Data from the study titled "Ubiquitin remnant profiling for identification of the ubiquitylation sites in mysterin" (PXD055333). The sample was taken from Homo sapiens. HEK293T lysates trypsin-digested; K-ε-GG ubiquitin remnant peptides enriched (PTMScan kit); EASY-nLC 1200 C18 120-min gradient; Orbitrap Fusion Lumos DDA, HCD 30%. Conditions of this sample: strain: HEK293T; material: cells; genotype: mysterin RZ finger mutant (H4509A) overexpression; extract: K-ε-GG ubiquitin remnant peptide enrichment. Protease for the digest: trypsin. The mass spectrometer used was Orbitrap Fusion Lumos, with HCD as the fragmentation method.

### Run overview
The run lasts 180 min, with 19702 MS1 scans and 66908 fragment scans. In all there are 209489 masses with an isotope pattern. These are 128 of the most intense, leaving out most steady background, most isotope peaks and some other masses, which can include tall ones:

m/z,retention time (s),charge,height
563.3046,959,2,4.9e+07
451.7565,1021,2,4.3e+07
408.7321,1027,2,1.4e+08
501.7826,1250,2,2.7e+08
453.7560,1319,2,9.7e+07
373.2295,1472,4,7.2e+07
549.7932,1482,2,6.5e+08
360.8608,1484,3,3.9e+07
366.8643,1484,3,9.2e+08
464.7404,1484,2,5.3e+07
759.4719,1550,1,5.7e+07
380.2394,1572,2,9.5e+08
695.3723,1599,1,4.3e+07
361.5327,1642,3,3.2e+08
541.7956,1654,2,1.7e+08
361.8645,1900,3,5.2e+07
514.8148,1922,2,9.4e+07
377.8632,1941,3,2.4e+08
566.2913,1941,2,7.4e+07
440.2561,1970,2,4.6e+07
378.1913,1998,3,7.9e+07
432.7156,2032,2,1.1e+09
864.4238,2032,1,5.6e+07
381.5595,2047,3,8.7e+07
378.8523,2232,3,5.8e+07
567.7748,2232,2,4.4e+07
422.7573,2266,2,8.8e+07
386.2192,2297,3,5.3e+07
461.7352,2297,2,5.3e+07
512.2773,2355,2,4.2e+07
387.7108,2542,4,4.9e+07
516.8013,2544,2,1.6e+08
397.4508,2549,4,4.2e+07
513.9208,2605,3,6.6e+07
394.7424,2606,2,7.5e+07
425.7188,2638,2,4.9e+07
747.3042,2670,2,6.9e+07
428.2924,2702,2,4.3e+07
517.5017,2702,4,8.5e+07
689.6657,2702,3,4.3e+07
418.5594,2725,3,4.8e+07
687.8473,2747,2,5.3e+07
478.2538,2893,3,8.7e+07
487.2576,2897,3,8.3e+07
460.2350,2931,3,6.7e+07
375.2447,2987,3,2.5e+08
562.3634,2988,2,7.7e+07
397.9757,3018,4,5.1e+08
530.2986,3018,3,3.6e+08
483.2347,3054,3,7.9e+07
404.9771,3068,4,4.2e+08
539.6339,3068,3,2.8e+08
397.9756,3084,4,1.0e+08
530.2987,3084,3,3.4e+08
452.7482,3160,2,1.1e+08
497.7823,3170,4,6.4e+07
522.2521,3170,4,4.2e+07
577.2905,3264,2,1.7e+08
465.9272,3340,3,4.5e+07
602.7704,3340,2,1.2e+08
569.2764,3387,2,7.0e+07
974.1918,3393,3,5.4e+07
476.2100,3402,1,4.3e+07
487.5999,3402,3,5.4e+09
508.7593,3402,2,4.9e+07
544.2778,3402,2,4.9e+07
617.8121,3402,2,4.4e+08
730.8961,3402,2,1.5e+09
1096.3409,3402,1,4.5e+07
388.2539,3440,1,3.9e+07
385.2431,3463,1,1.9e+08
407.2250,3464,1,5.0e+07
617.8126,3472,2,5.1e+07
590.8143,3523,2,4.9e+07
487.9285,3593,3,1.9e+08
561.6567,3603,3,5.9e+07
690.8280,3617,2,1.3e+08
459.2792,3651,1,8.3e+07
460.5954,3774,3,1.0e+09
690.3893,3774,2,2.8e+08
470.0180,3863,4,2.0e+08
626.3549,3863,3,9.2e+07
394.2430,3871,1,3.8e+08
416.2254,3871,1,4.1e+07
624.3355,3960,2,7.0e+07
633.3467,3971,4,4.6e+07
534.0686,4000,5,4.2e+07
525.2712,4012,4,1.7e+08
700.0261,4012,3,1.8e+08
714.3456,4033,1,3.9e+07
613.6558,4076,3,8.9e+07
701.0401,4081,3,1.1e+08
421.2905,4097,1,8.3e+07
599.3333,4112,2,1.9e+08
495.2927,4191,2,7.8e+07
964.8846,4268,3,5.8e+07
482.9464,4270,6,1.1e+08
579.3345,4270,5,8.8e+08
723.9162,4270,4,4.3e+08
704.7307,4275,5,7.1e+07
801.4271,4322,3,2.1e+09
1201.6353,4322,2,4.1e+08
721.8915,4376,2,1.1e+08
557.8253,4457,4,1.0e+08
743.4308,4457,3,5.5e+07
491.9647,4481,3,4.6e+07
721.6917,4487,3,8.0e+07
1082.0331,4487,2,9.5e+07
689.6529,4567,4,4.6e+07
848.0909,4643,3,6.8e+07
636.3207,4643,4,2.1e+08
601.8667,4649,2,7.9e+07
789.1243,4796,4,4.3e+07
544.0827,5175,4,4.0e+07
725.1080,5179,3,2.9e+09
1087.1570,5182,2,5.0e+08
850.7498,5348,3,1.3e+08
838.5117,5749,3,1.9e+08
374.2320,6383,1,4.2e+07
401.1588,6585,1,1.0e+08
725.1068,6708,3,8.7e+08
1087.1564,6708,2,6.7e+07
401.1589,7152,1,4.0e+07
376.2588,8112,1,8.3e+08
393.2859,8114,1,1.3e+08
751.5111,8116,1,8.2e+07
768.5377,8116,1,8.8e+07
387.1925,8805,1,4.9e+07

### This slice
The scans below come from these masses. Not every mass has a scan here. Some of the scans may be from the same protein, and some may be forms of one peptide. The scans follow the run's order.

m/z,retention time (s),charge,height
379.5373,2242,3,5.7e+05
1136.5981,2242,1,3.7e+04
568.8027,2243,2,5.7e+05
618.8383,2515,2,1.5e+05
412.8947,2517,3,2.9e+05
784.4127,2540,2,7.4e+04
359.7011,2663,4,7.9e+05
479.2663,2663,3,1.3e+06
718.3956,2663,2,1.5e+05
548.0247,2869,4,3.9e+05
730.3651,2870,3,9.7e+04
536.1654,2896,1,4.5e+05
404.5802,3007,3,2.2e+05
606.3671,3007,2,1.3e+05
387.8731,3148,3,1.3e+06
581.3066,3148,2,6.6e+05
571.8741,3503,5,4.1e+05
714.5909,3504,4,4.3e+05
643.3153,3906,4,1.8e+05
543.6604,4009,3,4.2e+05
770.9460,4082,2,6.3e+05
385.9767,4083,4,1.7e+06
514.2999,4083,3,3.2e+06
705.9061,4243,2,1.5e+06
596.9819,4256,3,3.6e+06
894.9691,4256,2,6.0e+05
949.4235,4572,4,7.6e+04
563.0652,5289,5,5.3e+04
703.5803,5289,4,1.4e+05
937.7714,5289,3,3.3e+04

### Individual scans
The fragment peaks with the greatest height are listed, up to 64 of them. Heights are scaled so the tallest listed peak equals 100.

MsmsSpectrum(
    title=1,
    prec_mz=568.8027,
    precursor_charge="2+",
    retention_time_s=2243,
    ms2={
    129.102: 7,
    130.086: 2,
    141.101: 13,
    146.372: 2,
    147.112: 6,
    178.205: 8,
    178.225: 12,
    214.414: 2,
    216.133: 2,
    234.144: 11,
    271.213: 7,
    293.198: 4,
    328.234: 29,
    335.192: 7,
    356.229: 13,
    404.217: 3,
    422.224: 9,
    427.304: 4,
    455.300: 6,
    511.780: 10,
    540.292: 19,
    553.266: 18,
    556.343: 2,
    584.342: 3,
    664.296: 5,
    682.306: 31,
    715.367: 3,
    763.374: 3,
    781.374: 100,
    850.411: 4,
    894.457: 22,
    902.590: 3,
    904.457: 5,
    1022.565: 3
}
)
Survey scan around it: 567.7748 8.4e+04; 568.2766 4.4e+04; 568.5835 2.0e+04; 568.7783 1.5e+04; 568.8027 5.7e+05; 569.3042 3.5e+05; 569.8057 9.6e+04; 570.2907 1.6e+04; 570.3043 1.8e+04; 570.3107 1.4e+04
Matched peaks: 781.37 is y7; 682.31 is y6; 328.23 is a2; 894.46 is y8; 553.27 is y5; 356.23 is b2; 234.14 is y2; 422.22 is y4; 335.19 is y3; 129.10 is y1-H2O; 147.11 is y1; 455.30 is b3; 664.30 is y6-H2O; 427.30 is a3; 584.34 is b4; 404.22 is y4-H2O; 556.34 is a4; 216.13 is y2-H2O; 130.09 is y1-NH3
Rank 1: K[GG]IVEMSTSK
Assignment confidence: 0.99
Next best: none
Protein: Eukaryotic translation initiation factor 5A-1 (EIF5A, P63241) (or a close relative)

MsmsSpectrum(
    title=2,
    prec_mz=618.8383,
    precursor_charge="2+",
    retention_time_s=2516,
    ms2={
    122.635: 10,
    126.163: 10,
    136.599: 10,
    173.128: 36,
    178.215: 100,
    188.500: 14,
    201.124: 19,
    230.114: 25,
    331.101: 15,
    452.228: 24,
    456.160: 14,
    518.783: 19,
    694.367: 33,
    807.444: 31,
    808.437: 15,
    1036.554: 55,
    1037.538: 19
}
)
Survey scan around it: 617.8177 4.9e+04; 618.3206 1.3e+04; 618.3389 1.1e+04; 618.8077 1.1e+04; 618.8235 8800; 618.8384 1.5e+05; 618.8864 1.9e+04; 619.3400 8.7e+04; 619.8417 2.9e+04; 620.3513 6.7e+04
Matched peaks: 1036.55 is y7; 173.13 is a2; 694.37 is y4; 807.44 is y5; 230.11 is internal TQ; 452.23 is y3; 518.78 is y7++; 201.12 is b2
Rank 1: SITQIK[GG]YNR
Assignment confidence: 0.99
Next best: none
Protein: Eukaryotic translation initiation factor 3 subunit I (EIF3I, Q13347)

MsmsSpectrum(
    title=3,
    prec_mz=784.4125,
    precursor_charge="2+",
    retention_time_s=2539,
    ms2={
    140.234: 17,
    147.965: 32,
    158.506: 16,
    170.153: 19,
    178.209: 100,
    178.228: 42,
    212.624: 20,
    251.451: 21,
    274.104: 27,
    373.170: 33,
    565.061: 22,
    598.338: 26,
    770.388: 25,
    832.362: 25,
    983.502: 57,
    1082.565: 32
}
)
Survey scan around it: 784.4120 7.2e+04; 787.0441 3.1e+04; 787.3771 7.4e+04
Matched peaks: 983.50 is y7; 373.17 is b4; 1082.57 is y8; 274.10 is b3; 598.34 is y9++; 770.39 is y5
Rank 1: SGEVLVNVK[GG]EHSR
Assignment confidence: 0.90
Next best: none
Protein: Eukaryotic translation initiation factor 3 subunit I (EIF3I, Q13347)

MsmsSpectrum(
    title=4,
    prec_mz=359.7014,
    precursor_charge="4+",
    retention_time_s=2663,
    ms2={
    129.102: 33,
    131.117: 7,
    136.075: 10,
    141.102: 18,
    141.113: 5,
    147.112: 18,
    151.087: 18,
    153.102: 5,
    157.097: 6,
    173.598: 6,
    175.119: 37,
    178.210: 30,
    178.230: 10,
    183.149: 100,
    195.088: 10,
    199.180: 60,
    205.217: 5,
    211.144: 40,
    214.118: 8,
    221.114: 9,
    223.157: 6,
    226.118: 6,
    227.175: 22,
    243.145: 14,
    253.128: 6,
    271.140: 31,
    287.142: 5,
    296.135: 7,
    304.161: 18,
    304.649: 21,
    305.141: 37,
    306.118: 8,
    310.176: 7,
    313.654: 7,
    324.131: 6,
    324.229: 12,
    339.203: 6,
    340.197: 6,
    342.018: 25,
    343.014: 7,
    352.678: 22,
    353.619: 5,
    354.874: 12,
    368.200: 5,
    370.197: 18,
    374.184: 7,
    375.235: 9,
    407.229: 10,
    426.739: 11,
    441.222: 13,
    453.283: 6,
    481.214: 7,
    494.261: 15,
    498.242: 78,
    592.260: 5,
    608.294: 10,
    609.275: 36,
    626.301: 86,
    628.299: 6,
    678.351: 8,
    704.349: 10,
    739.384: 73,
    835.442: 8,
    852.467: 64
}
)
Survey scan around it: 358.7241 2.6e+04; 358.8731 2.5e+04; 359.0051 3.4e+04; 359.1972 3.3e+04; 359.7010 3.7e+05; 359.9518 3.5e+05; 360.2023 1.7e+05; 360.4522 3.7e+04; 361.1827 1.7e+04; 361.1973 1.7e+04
Matched peaks: 183.15 is internal PI-CO; 626.30 is y5; 498.24 is y4; 739.38 is y6; 852.47 is y7; 199.18 is internal IL-CO; 211.14 is internal PI; 305.14 is y5-NH3++; 175.12 is y1; 609.28 is y5-NH3; 227.18 is internal IL; 304.65 is y5-H2O++; 370.20 is y6++; 304.16 is y2; 441.22 is y3; 324.23 is internal PIL; 354.87 is y9+++; 426.74 is y7++; 195.09 is internal GH; 608.29 is y5-H2O; 221.11 is y3++; 306.12 is internal GHE-H2O; 835.44 is y7-NH3; 481.21 is y4-NH3; 313.65 is y5++; 374.18 is b2; 324.13 is internal GHE; 340.20 is internal K[GG]P; 453.28 is internal K[GG]PI
Rank 1: MK[GG]PILLQGHER
Assignment confidence: 0.99
Next best: none
Protein: Eukaryotic translation initiation factor 3 subunit I (EIF3I, Q13347)

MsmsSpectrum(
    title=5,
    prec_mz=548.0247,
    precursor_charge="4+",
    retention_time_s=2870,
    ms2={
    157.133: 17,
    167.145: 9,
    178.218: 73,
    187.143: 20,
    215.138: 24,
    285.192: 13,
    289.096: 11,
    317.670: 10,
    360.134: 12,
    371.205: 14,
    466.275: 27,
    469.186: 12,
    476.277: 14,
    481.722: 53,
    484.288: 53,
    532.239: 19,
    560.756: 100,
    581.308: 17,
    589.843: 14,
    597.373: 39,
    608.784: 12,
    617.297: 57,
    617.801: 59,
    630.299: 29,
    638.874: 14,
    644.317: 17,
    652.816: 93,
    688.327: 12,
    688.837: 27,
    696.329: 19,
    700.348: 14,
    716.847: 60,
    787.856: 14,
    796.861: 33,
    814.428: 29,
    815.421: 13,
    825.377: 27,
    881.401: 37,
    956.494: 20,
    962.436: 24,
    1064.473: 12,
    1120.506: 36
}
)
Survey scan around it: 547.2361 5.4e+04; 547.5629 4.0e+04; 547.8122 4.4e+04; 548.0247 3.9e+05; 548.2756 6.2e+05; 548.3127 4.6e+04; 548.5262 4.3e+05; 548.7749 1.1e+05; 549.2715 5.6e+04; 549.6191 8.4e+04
Matched peaks: 560.76 is y9++; 652.82 is y11++; 716.85 is y13++; 617.80 is y10++ iso1; 617.30 is y10++; 484.29 is b3; 481.72 is y7++; 597.37 is b4; 1120.51 is y9; 796.86 is y14++; 814.43 is b6; 825.38 is y6; 466.28 is y3; 962.44 is y7; 956.49 is b8; 696.33 is y5; 532.24 is y8++; 581.31 is y4; 787.86 is y14-H2O++; 371.21 is b2; 688.33 is y12++; 608.78 is y10-NH3++; 360.13 is internal C[Carbamidomethyl]GAA; 289.10 is internal C[Carbamidomethyl]GA
Rank 1: K[GG]QLLC[Carbamidomethyl]GAAIGTHEDDKYR
Assignment confidence: 0.99
Next best: none
Protein: Inosine-5'-monophosphate dehydrogenase 2 (IMPDH2, P12268)

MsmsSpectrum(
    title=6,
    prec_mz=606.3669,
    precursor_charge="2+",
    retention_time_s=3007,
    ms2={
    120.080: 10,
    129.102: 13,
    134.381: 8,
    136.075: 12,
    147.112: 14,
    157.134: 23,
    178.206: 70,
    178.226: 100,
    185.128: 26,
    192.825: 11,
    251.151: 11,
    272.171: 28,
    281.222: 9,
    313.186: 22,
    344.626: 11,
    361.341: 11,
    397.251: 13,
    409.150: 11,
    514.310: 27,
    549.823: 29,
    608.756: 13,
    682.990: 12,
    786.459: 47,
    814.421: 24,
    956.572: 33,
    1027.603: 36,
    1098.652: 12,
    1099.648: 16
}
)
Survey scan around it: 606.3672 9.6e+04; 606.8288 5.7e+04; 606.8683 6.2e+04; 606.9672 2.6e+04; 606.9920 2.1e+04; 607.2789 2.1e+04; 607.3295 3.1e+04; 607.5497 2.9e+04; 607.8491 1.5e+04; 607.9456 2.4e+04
Matched peaks: 786.46 is y5; 1027.60 is y8; 956.57 is y7; 549.82 is y9++; 185.13 is b2; 157.13 is a2; 313.19 is b4; 147.11 is y1; 397.25 is y3; 129.10 is y1-H2O; 251.15 is internal HL; 120.08 is F immonium
Rank 1: IAAGIFK[GG]HLK
Assignment confidence: 0.99
Next best: none
Protein: BRO1 domain-containing protein BROX (BROX, Q5VW32)

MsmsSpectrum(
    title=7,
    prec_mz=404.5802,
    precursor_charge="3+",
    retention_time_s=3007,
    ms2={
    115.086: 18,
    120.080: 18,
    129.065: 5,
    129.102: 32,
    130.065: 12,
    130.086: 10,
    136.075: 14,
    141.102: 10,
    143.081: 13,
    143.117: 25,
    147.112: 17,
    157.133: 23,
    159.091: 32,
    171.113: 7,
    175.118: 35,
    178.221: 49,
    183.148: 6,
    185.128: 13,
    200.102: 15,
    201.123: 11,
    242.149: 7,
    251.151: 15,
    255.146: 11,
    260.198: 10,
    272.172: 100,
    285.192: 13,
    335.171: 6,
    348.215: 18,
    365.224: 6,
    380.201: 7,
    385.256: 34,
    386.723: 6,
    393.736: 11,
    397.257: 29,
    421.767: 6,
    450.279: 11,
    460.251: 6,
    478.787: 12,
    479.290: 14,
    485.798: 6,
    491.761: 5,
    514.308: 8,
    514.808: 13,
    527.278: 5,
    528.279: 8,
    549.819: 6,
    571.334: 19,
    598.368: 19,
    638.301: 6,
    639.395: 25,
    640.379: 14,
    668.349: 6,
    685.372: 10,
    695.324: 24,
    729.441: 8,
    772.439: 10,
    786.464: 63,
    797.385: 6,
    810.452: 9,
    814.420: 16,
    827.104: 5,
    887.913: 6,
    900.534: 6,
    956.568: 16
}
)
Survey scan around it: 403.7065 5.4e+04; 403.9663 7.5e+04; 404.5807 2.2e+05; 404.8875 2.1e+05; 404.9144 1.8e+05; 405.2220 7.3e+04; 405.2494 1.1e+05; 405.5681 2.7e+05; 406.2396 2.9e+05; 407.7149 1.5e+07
Same neutral mass as scan 6, in a different charge state and at about the same time. Shared peaks include scan 6's b2, y1, y3, y5, y7 and y9++.
Matched peaks: 786.46 is y5; 129.10 is y1-H2O; 397.26 is y3; 639.40 is y4; 157.13 is a2; 120.08 is F immonium; 147.11 is y1; 956.57 is y7; 200.10 is internal AAG; 479.29 is y7++ iso1; 185.13 is b2; 478.79 is y7++; 450.28 is y6++; 393.74 is y5++; 130.09 is y1-NH3; 260.20 is y2; 514.31 is y8++; 242.15 is internal AGI; 549.82 is y9++
Rank 1: IAAGIFK[GG]HLK
Assignment confidence: 0.99
Next best: none
Protein: BRO1 domain-containing protein BROX (BROX, Q5VW32)

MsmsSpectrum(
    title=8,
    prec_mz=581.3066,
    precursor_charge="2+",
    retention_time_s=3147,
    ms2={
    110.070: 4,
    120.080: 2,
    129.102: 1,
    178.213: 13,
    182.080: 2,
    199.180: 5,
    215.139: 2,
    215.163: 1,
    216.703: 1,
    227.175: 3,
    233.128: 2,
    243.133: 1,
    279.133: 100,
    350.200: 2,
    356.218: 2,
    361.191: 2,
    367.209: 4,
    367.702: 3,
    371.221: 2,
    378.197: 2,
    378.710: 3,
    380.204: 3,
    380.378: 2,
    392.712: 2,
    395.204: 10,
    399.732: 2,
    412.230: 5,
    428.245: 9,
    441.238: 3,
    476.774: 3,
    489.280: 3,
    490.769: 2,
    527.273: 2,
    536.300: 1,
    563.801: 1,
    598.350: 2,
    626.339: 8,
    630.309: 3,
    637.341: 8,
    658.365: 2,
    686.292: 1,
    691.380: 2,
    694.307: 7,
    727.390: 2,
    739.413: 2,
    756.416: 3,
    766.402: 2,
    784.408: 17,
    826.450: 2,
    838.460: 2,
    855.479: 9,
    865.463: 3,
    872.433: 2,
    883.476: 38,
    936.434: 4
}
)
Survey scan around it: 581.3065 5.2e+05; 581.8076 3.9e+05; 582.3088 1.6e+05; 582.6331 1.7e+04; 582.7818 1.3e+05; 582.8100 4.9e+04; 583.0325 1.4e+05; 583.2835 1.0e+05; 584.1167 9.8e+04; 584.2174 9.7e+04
Matched peaks: 279.13 is y2; 883.48 is b7; 784.41 is b6; 395.20 is b4; 855.48 is a7; 637.34 is b5; 626.34 is internal HK[GG]FV; 367.21 is a4; 110.07 is H immonium; 756.42 is a6; 489.28 is internal K[GG]FV; 865.46 is b7-H2O; 380.20 is internal HK[GG]; 378.20 is y3; 490.77 is b8++; 766.40 is b6-H2O; 527.27 is internal HK[GG]F; 392.71 is b6++; 120.08 is F immonium; 182.08 is y1
Rank 1: GSIHK[GG]FVPY
Assignment confidence: 0.98
Next best: none
Protein: Inosine-5'-monophosphate dehydrogenase 2 (IMPDH2, P12268)

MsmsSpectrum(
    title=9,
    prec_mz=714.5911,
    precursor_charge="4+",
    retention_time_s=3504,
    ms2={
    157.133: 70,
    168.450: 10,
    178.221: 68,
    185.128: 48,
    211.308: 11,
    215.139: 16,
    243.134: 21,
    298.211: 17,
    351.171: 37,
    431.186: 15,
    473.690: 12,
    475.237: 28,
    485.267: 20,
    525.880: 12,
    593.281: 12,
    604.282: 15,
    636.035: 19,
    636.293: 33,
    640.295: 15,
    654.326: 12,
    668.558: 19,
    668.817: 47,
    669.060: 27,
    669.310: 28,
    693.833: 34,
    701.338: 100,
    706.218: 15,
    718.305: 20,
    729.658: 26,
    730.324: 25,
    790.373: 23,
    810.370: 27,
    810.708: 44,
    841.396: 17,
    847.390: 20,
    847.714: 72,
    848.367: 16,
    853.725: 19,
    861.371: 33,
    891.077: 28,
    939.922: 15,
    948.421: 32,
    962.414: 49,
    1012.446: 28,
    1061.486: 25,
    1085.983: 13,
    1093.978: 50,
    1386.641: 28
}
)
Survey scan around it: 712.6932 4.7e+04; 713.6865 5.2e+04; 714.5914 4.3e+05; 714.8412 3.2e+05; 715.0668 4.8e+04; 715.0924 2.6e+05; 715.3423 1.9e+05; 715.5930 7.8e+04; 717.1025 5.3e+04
Matched peaks: 701.34 is y5; 157.13 is a2; 1093.98 is y17++; 962.41 is y7; 185.13 is b2; 810.71 is y18+++ iso1; 351.17 is y5++; 693.83 is y11++; 861.37 is y6; 636.29 is y10-H2O++; 948.42 is y15++; 1386.64 is y11; 475.24 is y3; 891.08 is y20+++; 1012.45 is y16++; 810.37 is y18+++; 729.66 is y17+++; 1061.49 is y8; 243.13 is internal IE; 668.56 is y20++++; 298.21 is b3; 841.40 is b13++; 215.14 is internal IE-CO; 604.28 is y4; 431.19 is y6++
Rank 1: AIIEK[GG]YQQEDHPDIVTC[Carbamidomethyl]PEHYR
Assignment confidence: 0.99
Next best: none
Protein: Tripartite motif-containing protein 59 (TRIM59, Q8IWR1) (or a close relative)

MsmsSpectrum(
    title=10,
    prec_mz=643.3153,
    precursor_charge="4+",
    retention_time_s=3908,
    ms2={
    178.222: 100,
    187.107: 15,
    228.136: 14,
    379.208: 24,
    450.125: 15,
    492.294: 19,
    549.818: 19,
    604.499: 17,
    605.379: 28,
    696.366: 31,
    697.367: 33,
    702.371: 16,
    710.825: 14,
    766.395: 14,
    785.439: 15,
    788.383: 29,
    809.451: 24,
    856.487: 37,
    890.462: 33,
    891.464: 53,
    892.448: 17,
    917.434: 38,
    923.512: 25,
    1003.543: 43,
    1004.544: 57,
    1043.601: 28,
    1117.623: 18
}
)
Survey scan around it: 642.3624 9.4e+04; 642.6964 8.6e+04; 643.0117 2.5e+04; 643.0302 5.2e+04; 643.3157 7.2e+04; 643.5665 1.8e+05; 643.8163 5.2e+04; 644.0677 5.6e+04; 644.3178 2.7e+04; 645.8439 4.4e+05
Matched peaks: 917.43 is y7; 788.38 is y6; 605.38 is b5; 379.21 is b3; 492.29 is b4; 710.83 is y10++
Rank 1: IQHILC[Carbamidomethyl]TGNLC[Carbamidomethyl]TK[GG]ESYDYLK
Assignment confidence: 0.90
Next best: none
Protein: Vacuolar protein sorting-associated protein 29 (VPS29, Q9UBQ0)

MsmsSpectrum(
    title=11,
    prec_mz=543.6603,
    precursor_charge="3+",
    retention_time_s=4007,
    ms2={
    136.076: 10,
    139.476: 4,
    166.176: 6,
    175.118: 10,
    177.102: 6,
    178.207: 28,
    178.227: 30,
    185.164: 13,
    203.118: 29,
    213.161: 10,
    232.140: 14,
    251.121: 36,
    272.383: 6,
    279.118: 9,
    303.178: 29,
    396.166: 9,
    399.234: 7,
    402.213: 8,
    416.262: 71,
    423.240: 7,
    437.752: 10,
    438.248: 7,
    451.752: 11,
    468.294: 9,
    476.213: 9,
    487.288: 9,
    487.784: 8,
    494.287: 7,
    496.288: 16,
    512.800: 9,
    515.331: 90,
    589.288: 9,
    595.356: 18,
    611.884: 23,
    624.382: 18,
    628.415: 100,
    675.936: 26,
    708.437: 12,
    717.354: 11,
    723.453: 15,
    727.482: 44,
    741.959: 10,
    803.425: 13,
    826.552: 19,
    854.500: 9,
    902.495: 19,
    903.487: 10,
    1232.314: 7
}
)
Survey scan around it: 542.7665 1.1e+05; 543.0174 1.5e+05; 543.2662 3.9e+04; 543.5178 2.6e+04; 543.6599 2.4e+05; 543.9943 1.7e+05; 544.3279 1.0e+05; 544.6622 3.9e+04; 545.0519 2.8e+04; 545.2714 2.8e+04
Matched peaks: 628.42 is y6; 515.33 is y5; 416.26 is y4; 727.48 is y7; 251.12 is a2; 303.18 is y3; 675.94 is y12++; 611.88 is y11++; 826.55 is y8; 902.50 is b7; 595.36 is internal PGK[GG]VV; 496.29 is internal PGK[GG]V; 232.14 is y2; 803.43 is b6; 185.16 is internal VL-CO; 708.44 is internal PGK[GG]VVL; 451.75 is b7++; 213.16 is internal VL; 175.12 is y1; 279.12 is b2; 402.21 is b6++; 399.23 is y4-NH3
Rank 1: FMKPGK[GG]VVLVLAGR
Assignment confidence: 0.99
Next best: none
Protein: Large ribosomal subunit protein eL27 (RPL27, P61353)

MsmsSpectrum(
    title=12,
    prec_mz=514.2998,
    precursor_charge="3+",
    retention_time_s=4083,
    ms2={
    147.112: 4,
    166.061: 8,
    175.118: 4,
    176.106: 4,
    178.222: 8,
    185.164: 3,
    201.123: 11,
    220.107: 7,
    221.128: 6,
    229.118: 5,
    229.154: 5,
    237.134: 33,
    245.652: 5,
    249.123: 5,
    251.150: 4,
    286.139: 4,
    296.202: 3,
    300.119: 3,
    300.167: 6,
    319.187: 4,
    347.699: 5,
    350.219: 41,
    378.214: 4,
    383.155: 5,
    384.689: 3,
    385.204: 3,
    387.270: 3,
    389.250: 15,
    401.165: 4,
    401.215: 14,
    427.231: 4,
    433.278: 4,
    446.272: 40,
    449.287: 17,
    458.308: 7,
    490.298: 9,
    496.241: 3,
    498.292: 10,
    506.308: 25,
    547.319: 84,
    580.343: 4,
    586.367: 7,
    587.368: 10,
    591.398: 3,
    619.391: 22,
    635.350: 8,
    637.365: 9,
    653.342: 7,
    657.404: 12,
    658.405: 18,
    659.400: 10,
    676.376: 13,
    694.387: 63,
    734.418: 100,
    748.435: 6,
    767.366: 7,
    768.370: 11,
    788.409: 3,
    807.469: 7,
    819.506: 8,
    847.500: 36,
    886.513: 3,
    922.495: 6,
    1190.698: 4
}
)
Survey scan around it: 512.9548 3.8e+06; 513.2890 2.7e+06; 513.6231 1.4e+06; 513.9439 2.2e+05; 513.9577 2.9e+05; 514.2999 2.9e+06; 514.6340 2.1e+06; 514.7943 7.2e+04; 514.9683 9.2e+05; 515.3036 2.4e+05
Matched peaks: 734.42 is b7; 547.32 is y4; 694.39 is y5; 350.22 is b3; 446.27 is y3; 847.50 is b8; 237.13 is b2; 506.31 is b5; 619.39 is b6; 449.29 is b4; 389.25 is y2; 401.22 is internal TGK[GG]; 676.38 is y5-H2O; 201.12 is internal ID-CO; 819.51 is a8; 807.47 is y6; 922.50 is y7; 300.17 is internal GK[GG]; 221.13 is internal FT-CO; 347.70 is y5++; 229.12 is internal ID; 249.12 is internal FT; 251.15 is internal HL; 147.11 is y1; 286.14 is internal GID; 591.40 is a6; 385.20 is internal VGID
Rank 1: VHLVGIDIFTGK[GG]K
Assignment confidence: 0.98
Next best: none
Protein: Eukaryotic translation initiation factor 5A-1 (EIF5A, P63241) (or a close relative)

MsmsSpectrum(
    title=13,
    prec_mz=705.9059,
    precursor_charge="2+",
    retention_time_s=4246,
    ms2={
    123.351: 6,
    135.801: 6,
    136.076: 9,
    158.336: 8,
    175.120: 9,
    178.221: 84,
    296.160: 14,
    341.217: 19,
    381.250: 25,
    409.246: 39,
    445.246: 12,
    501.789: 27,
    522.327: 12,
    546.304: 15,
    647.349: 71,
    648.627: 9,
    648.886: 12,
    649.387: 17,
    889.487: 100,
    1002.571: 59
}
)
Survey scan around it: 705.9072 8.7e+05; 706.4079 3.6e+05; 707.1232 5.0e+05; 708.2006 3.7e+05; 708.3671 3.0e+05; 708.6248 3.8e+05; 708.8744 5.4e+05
Matched peaks: 889.49 is y7; 647.35 is y6; 1002.57 is y8; 409.25 is b4; 501.79 is y8++; 381.25 is a4; 546.30 is y5; 296.16 is b3; 522.33 is b5; 445.25 is y7++; 175.12 is y1
Rank 1: [Gln->pyro-Glu]-QLALLK[GG]TNSAVR
Assignment confidence: 0.99
Next best: none
Protein: Eukaryotic translation initiation factor 3 subunit I (EIF3I, Q13347)

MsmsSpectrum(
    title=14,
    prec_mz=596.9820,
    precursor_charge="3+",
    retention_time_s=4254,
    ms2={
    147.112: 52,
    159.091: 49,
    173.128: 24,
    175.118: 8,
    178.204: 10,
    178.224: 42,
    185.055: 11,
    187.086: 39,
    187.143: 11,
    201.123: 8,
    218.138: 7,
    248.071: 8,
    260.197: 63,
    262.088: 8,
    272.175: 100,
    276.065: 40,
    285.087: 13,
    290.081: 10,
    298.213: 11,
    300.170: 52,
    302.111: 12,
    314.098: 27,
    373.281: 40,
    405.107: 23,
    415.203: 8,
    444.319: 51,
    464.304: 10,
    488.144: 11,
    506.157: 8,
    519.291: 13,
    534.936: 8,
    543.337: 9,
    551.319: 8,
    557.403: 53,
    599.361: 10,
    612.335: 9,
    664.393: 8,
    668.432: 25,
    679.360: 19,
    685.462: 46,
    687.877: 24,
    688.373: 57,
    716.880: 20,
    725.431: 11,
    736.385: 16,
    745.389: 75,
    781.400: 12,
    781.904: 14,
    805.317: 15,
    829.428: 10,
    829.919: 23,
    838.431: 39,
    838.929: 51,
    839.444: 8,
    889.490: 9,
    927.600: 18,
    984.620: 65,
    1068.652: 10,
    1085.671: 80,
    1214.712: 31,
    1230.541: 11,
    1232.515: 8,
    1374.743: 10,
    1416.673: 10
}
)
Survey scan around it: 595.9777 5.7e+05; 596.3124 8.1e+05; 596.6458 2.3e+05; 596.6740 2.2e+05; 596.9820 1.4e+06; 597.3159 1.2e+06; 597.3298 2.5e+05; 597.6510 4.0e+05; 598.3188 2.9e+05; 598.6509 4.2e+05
Matched peaks: 272.18 is a2; 1085.67 is y9; 745.39 is y12++; 984.62 is y8; 260.20 is y2; 557.40 is y5; 147.11 is y1; 300.17 is b2; 444.32 is y4; 838.93 is y13++ iso1; 159.09 is W immonium; 685.46 is y6; 373.28 is y3; 276.07 is internal DC[Carbamidomethyl]; 838.43 is y13++; 1214.71 is y10; 668.43 is y6-NH3; 687.88 is y11++; 829.92 is y13-NH3++; 405.11 is internal DC[Carbamidomethyl]E; 679.36 is y11-NH3++; 927.60 is y7; 736.39 is y12-H2O++; 805.32 is b6; 187.14 is y3++; 298.21 is internal LAL; 464.30 is y7++; 1374.74 is y11; 1068.65 is y9-NH3; 1416.67 is b11; 290.08 is internal C[Carbamidomethyl]E; 829.43 is y13-H2O++; 543.34 is y9++; 506.16 is internal DC[Carbamidomethyl]ET; 415.20 is b3; 262.09 is internal C[Carbamidomethyl]E-CO; 248.07 is internal DC[Carbamidomethyl]-CO
Rank 1: LWDC[Carbamidomethyl]ETGK[GG]QLALLK
Assignment confidence: 0.99
Next best: none
Protein: Eukaryotic translation initiation factor 3 subunit I (EIF3I, Q13347)

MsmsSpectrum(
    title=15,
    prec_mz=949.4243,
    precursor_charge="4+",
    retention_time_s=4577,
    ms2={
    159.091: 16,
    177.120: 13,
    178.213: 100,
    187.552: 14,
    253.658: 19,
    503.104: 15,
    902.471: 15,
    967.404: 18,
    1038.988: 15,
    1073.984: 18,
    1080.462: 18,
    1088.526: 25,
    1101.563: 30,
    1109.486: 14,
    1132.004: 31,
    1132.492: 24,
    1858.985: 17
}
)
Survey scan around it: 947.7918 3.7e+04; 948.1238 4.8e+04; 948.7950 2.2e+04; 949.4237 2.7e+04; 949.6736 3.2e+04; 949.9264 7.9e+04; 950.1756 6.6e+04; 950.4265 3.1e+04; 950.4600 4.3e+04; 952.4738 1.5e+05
Matched peaks: 1088.53 is b11; 1073.98 is y18++; 1080.46 is y10; 967.40 is y9; 159.09 is W immonium
Rank 1: LGTYMGHTGAVWC[Carbamidomethyl]VDADWDTK[GG]HVLTGSADNSC[Carbamidomethyl]R
Assignment confidence: 0.60
Next best: none
Protein: Eukaryotic translation initiation factor 3 subunit I (EIF3I, Q13347), if the peptide is right

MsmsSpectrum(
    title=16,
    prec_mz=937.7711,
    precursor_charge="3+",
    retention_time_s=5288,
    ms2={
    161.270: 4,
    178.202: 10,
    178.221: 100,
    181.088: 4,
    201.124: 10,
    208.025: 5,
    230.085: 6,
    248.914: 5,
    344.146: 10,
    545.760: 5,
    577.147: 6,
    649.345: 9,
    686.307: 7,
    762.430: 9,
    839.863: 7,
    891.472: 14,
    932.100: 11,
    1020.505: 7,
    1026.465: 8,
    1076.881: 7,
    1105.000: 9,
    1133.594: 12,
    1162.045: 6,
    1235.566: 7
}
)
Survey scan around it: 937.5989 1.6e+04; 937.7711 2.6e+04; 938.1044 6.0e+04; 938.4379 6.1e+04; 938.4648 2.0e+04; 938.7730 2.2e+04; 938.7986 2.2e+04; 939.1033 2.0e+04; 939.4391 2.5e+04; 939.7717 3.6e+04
Matched peaks: 891.47 is y6; 1133.59 is y8; 932.10 is precursor-NH3+++; 344.15 is b3; 201.12 is a2; 762.43 is y5; 649.35 is y4; 686.31 is b11++; 839.86 is b13++
Rank 1: DIDFLKEEEHDC[Carbamidomethyl]FLEEIMTK[GG]R
Assignment confidence: 0.90
Next best: none
Protein: Inosine-5'-monophosphate dehydrogenase 2 (IMPDH2, P12268)

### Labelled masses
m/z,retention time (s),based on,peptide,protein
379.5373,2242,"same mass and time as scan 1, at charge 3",K[GG]IVEMSTSK,EIF5A (or a close relative)
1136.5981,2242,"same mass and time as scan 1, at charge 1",K[GG]IVEMSTSK,EIF5A (or a close relative)
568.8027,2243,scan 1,K[GG]IVEMSTSK,EIF5A (or a close relative)
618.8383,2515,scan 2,SITQIK[GG]YNR,EIF3I
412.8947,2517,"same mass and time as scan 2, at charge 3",SITQIK[GG]YNR,EIF3I
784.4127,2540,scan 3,SGEVLVNVK[GG]EHSR,EIF3I
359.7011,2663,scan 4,MK[GG]PILLQGHER,EIF3I
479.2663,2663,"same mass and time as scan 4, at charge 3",MK[GG]PILLQGHER,EIF3I
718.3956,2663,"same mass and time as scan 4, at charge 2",MK[GG]PILLQGHER,EIF3I
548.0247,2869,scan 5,K[GG]QLLC[Carbamidomethyl]GAAIGTHEDDKYR,IMPDH2
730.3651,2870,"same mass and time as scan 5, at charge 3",K[GG]QLLC[Carbamidomethyl]GAAIGTHEDDKYR,IMPDH2
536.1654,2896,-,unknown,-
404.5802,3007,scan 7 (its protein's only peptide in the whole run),IAAGIFK[GG]HLK,BROX (rests on one peptide)
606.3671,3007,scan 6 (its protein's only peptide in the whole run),IAAGIFK[GG]HLK,BROX (rests on one peptide)
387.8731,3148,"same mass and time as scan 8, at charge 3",GSIHK[GG]FVPY,IMPDH2
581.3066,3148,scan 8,GSIHK[GG]FVPY,IMPDH2
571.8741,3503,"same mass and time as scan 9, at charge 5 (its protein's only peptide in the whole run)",AIIEK[GG]YQQEDHPDIVTC[Carbamidomethyl]PEHYR,TRIM59 (or a close relative) (rests on one peptide)
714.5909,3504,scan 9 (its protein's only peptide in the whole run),AIIEK[GG]YQQEDHPDIVTC[Carbamidomethyl]PEHYR,TRIM59 (or a close relative) (rests on one peptide)
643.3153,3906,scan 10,IQHILC[Carbamidomethyl]TGNLC[Carbamidomethyl]TK[GG]ESYDYLK,VPS29
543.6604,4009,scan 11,FMKPGK[GG]VVLVLAGR,RPL27
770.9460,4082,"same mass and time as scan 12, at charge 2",VHLVGIDIFTGK[GG]K,EIF5A (or a close relative)
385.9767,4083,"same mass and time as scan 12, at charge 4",VHLVGIDIFTGK[GG]K,EIF5A (or a close relative)
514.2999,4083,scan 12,VHLVGIDIFTGK[GG]K,EIF5A (or a close relative)
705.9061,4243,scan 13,[Gln->pyro-Glu]-QLALLK[GG]TNSAVR,EIF3I
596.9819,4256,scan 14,LWDC[Carbamidomethyl]ETGK[GG]QLALLK,EIF3I
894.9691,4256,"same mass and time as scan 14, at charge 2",LWDC[Carbamidomethyl]ETGK[GG]QLALLK,EIF3I
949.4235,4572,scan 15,LGTYMGHTGAVWC[Carbamidomethyl]VDADWDTK[GG]HVLTGSADNSC[Carbamidomethyl]R (uncertain),"EIF3I, if the peptide is right"
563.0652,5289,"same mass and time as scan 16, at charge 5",DIDFLKEEEHDC[Carbamidomethyl]FLEEIMTK[GG]R,IMPDH2
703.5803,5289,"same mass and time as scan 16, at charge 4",DIDFLKEEEHDC[Carbamidomethyl]FLEEIMTK[GG]R,IMPDH2
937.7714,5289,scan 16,DIDFLKEEEHDC[Carbamidomethyl]FLEEIMTK[GG]R,IMPDH2

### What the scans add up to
- Scans 1 and 12: 2 peptides of Eukaryotic translation initiation factor 5A-1 (EIF5A, P63241). These scans cover residues 39-47 and 56-68 of its 154 residues. Each could also come from a close relative.
- Scans 2, 3, 4, 13 and 14: 5 peptides of Eukaryotic translation initiation factor 3 subunit I (EIF3I, Q13347). These scans cover residues 1-20, 78-97 and 177-189 of its 325 residues. Scan 15 may belong here too.
- Scans 5, 8 and 16: 3 peptides of Inosine-5'-monophosphate dehydrogenase 2 (IMPDH2, P12268). These scans cover residues 162-182, 242-259 and 451-459 of its 514 residues.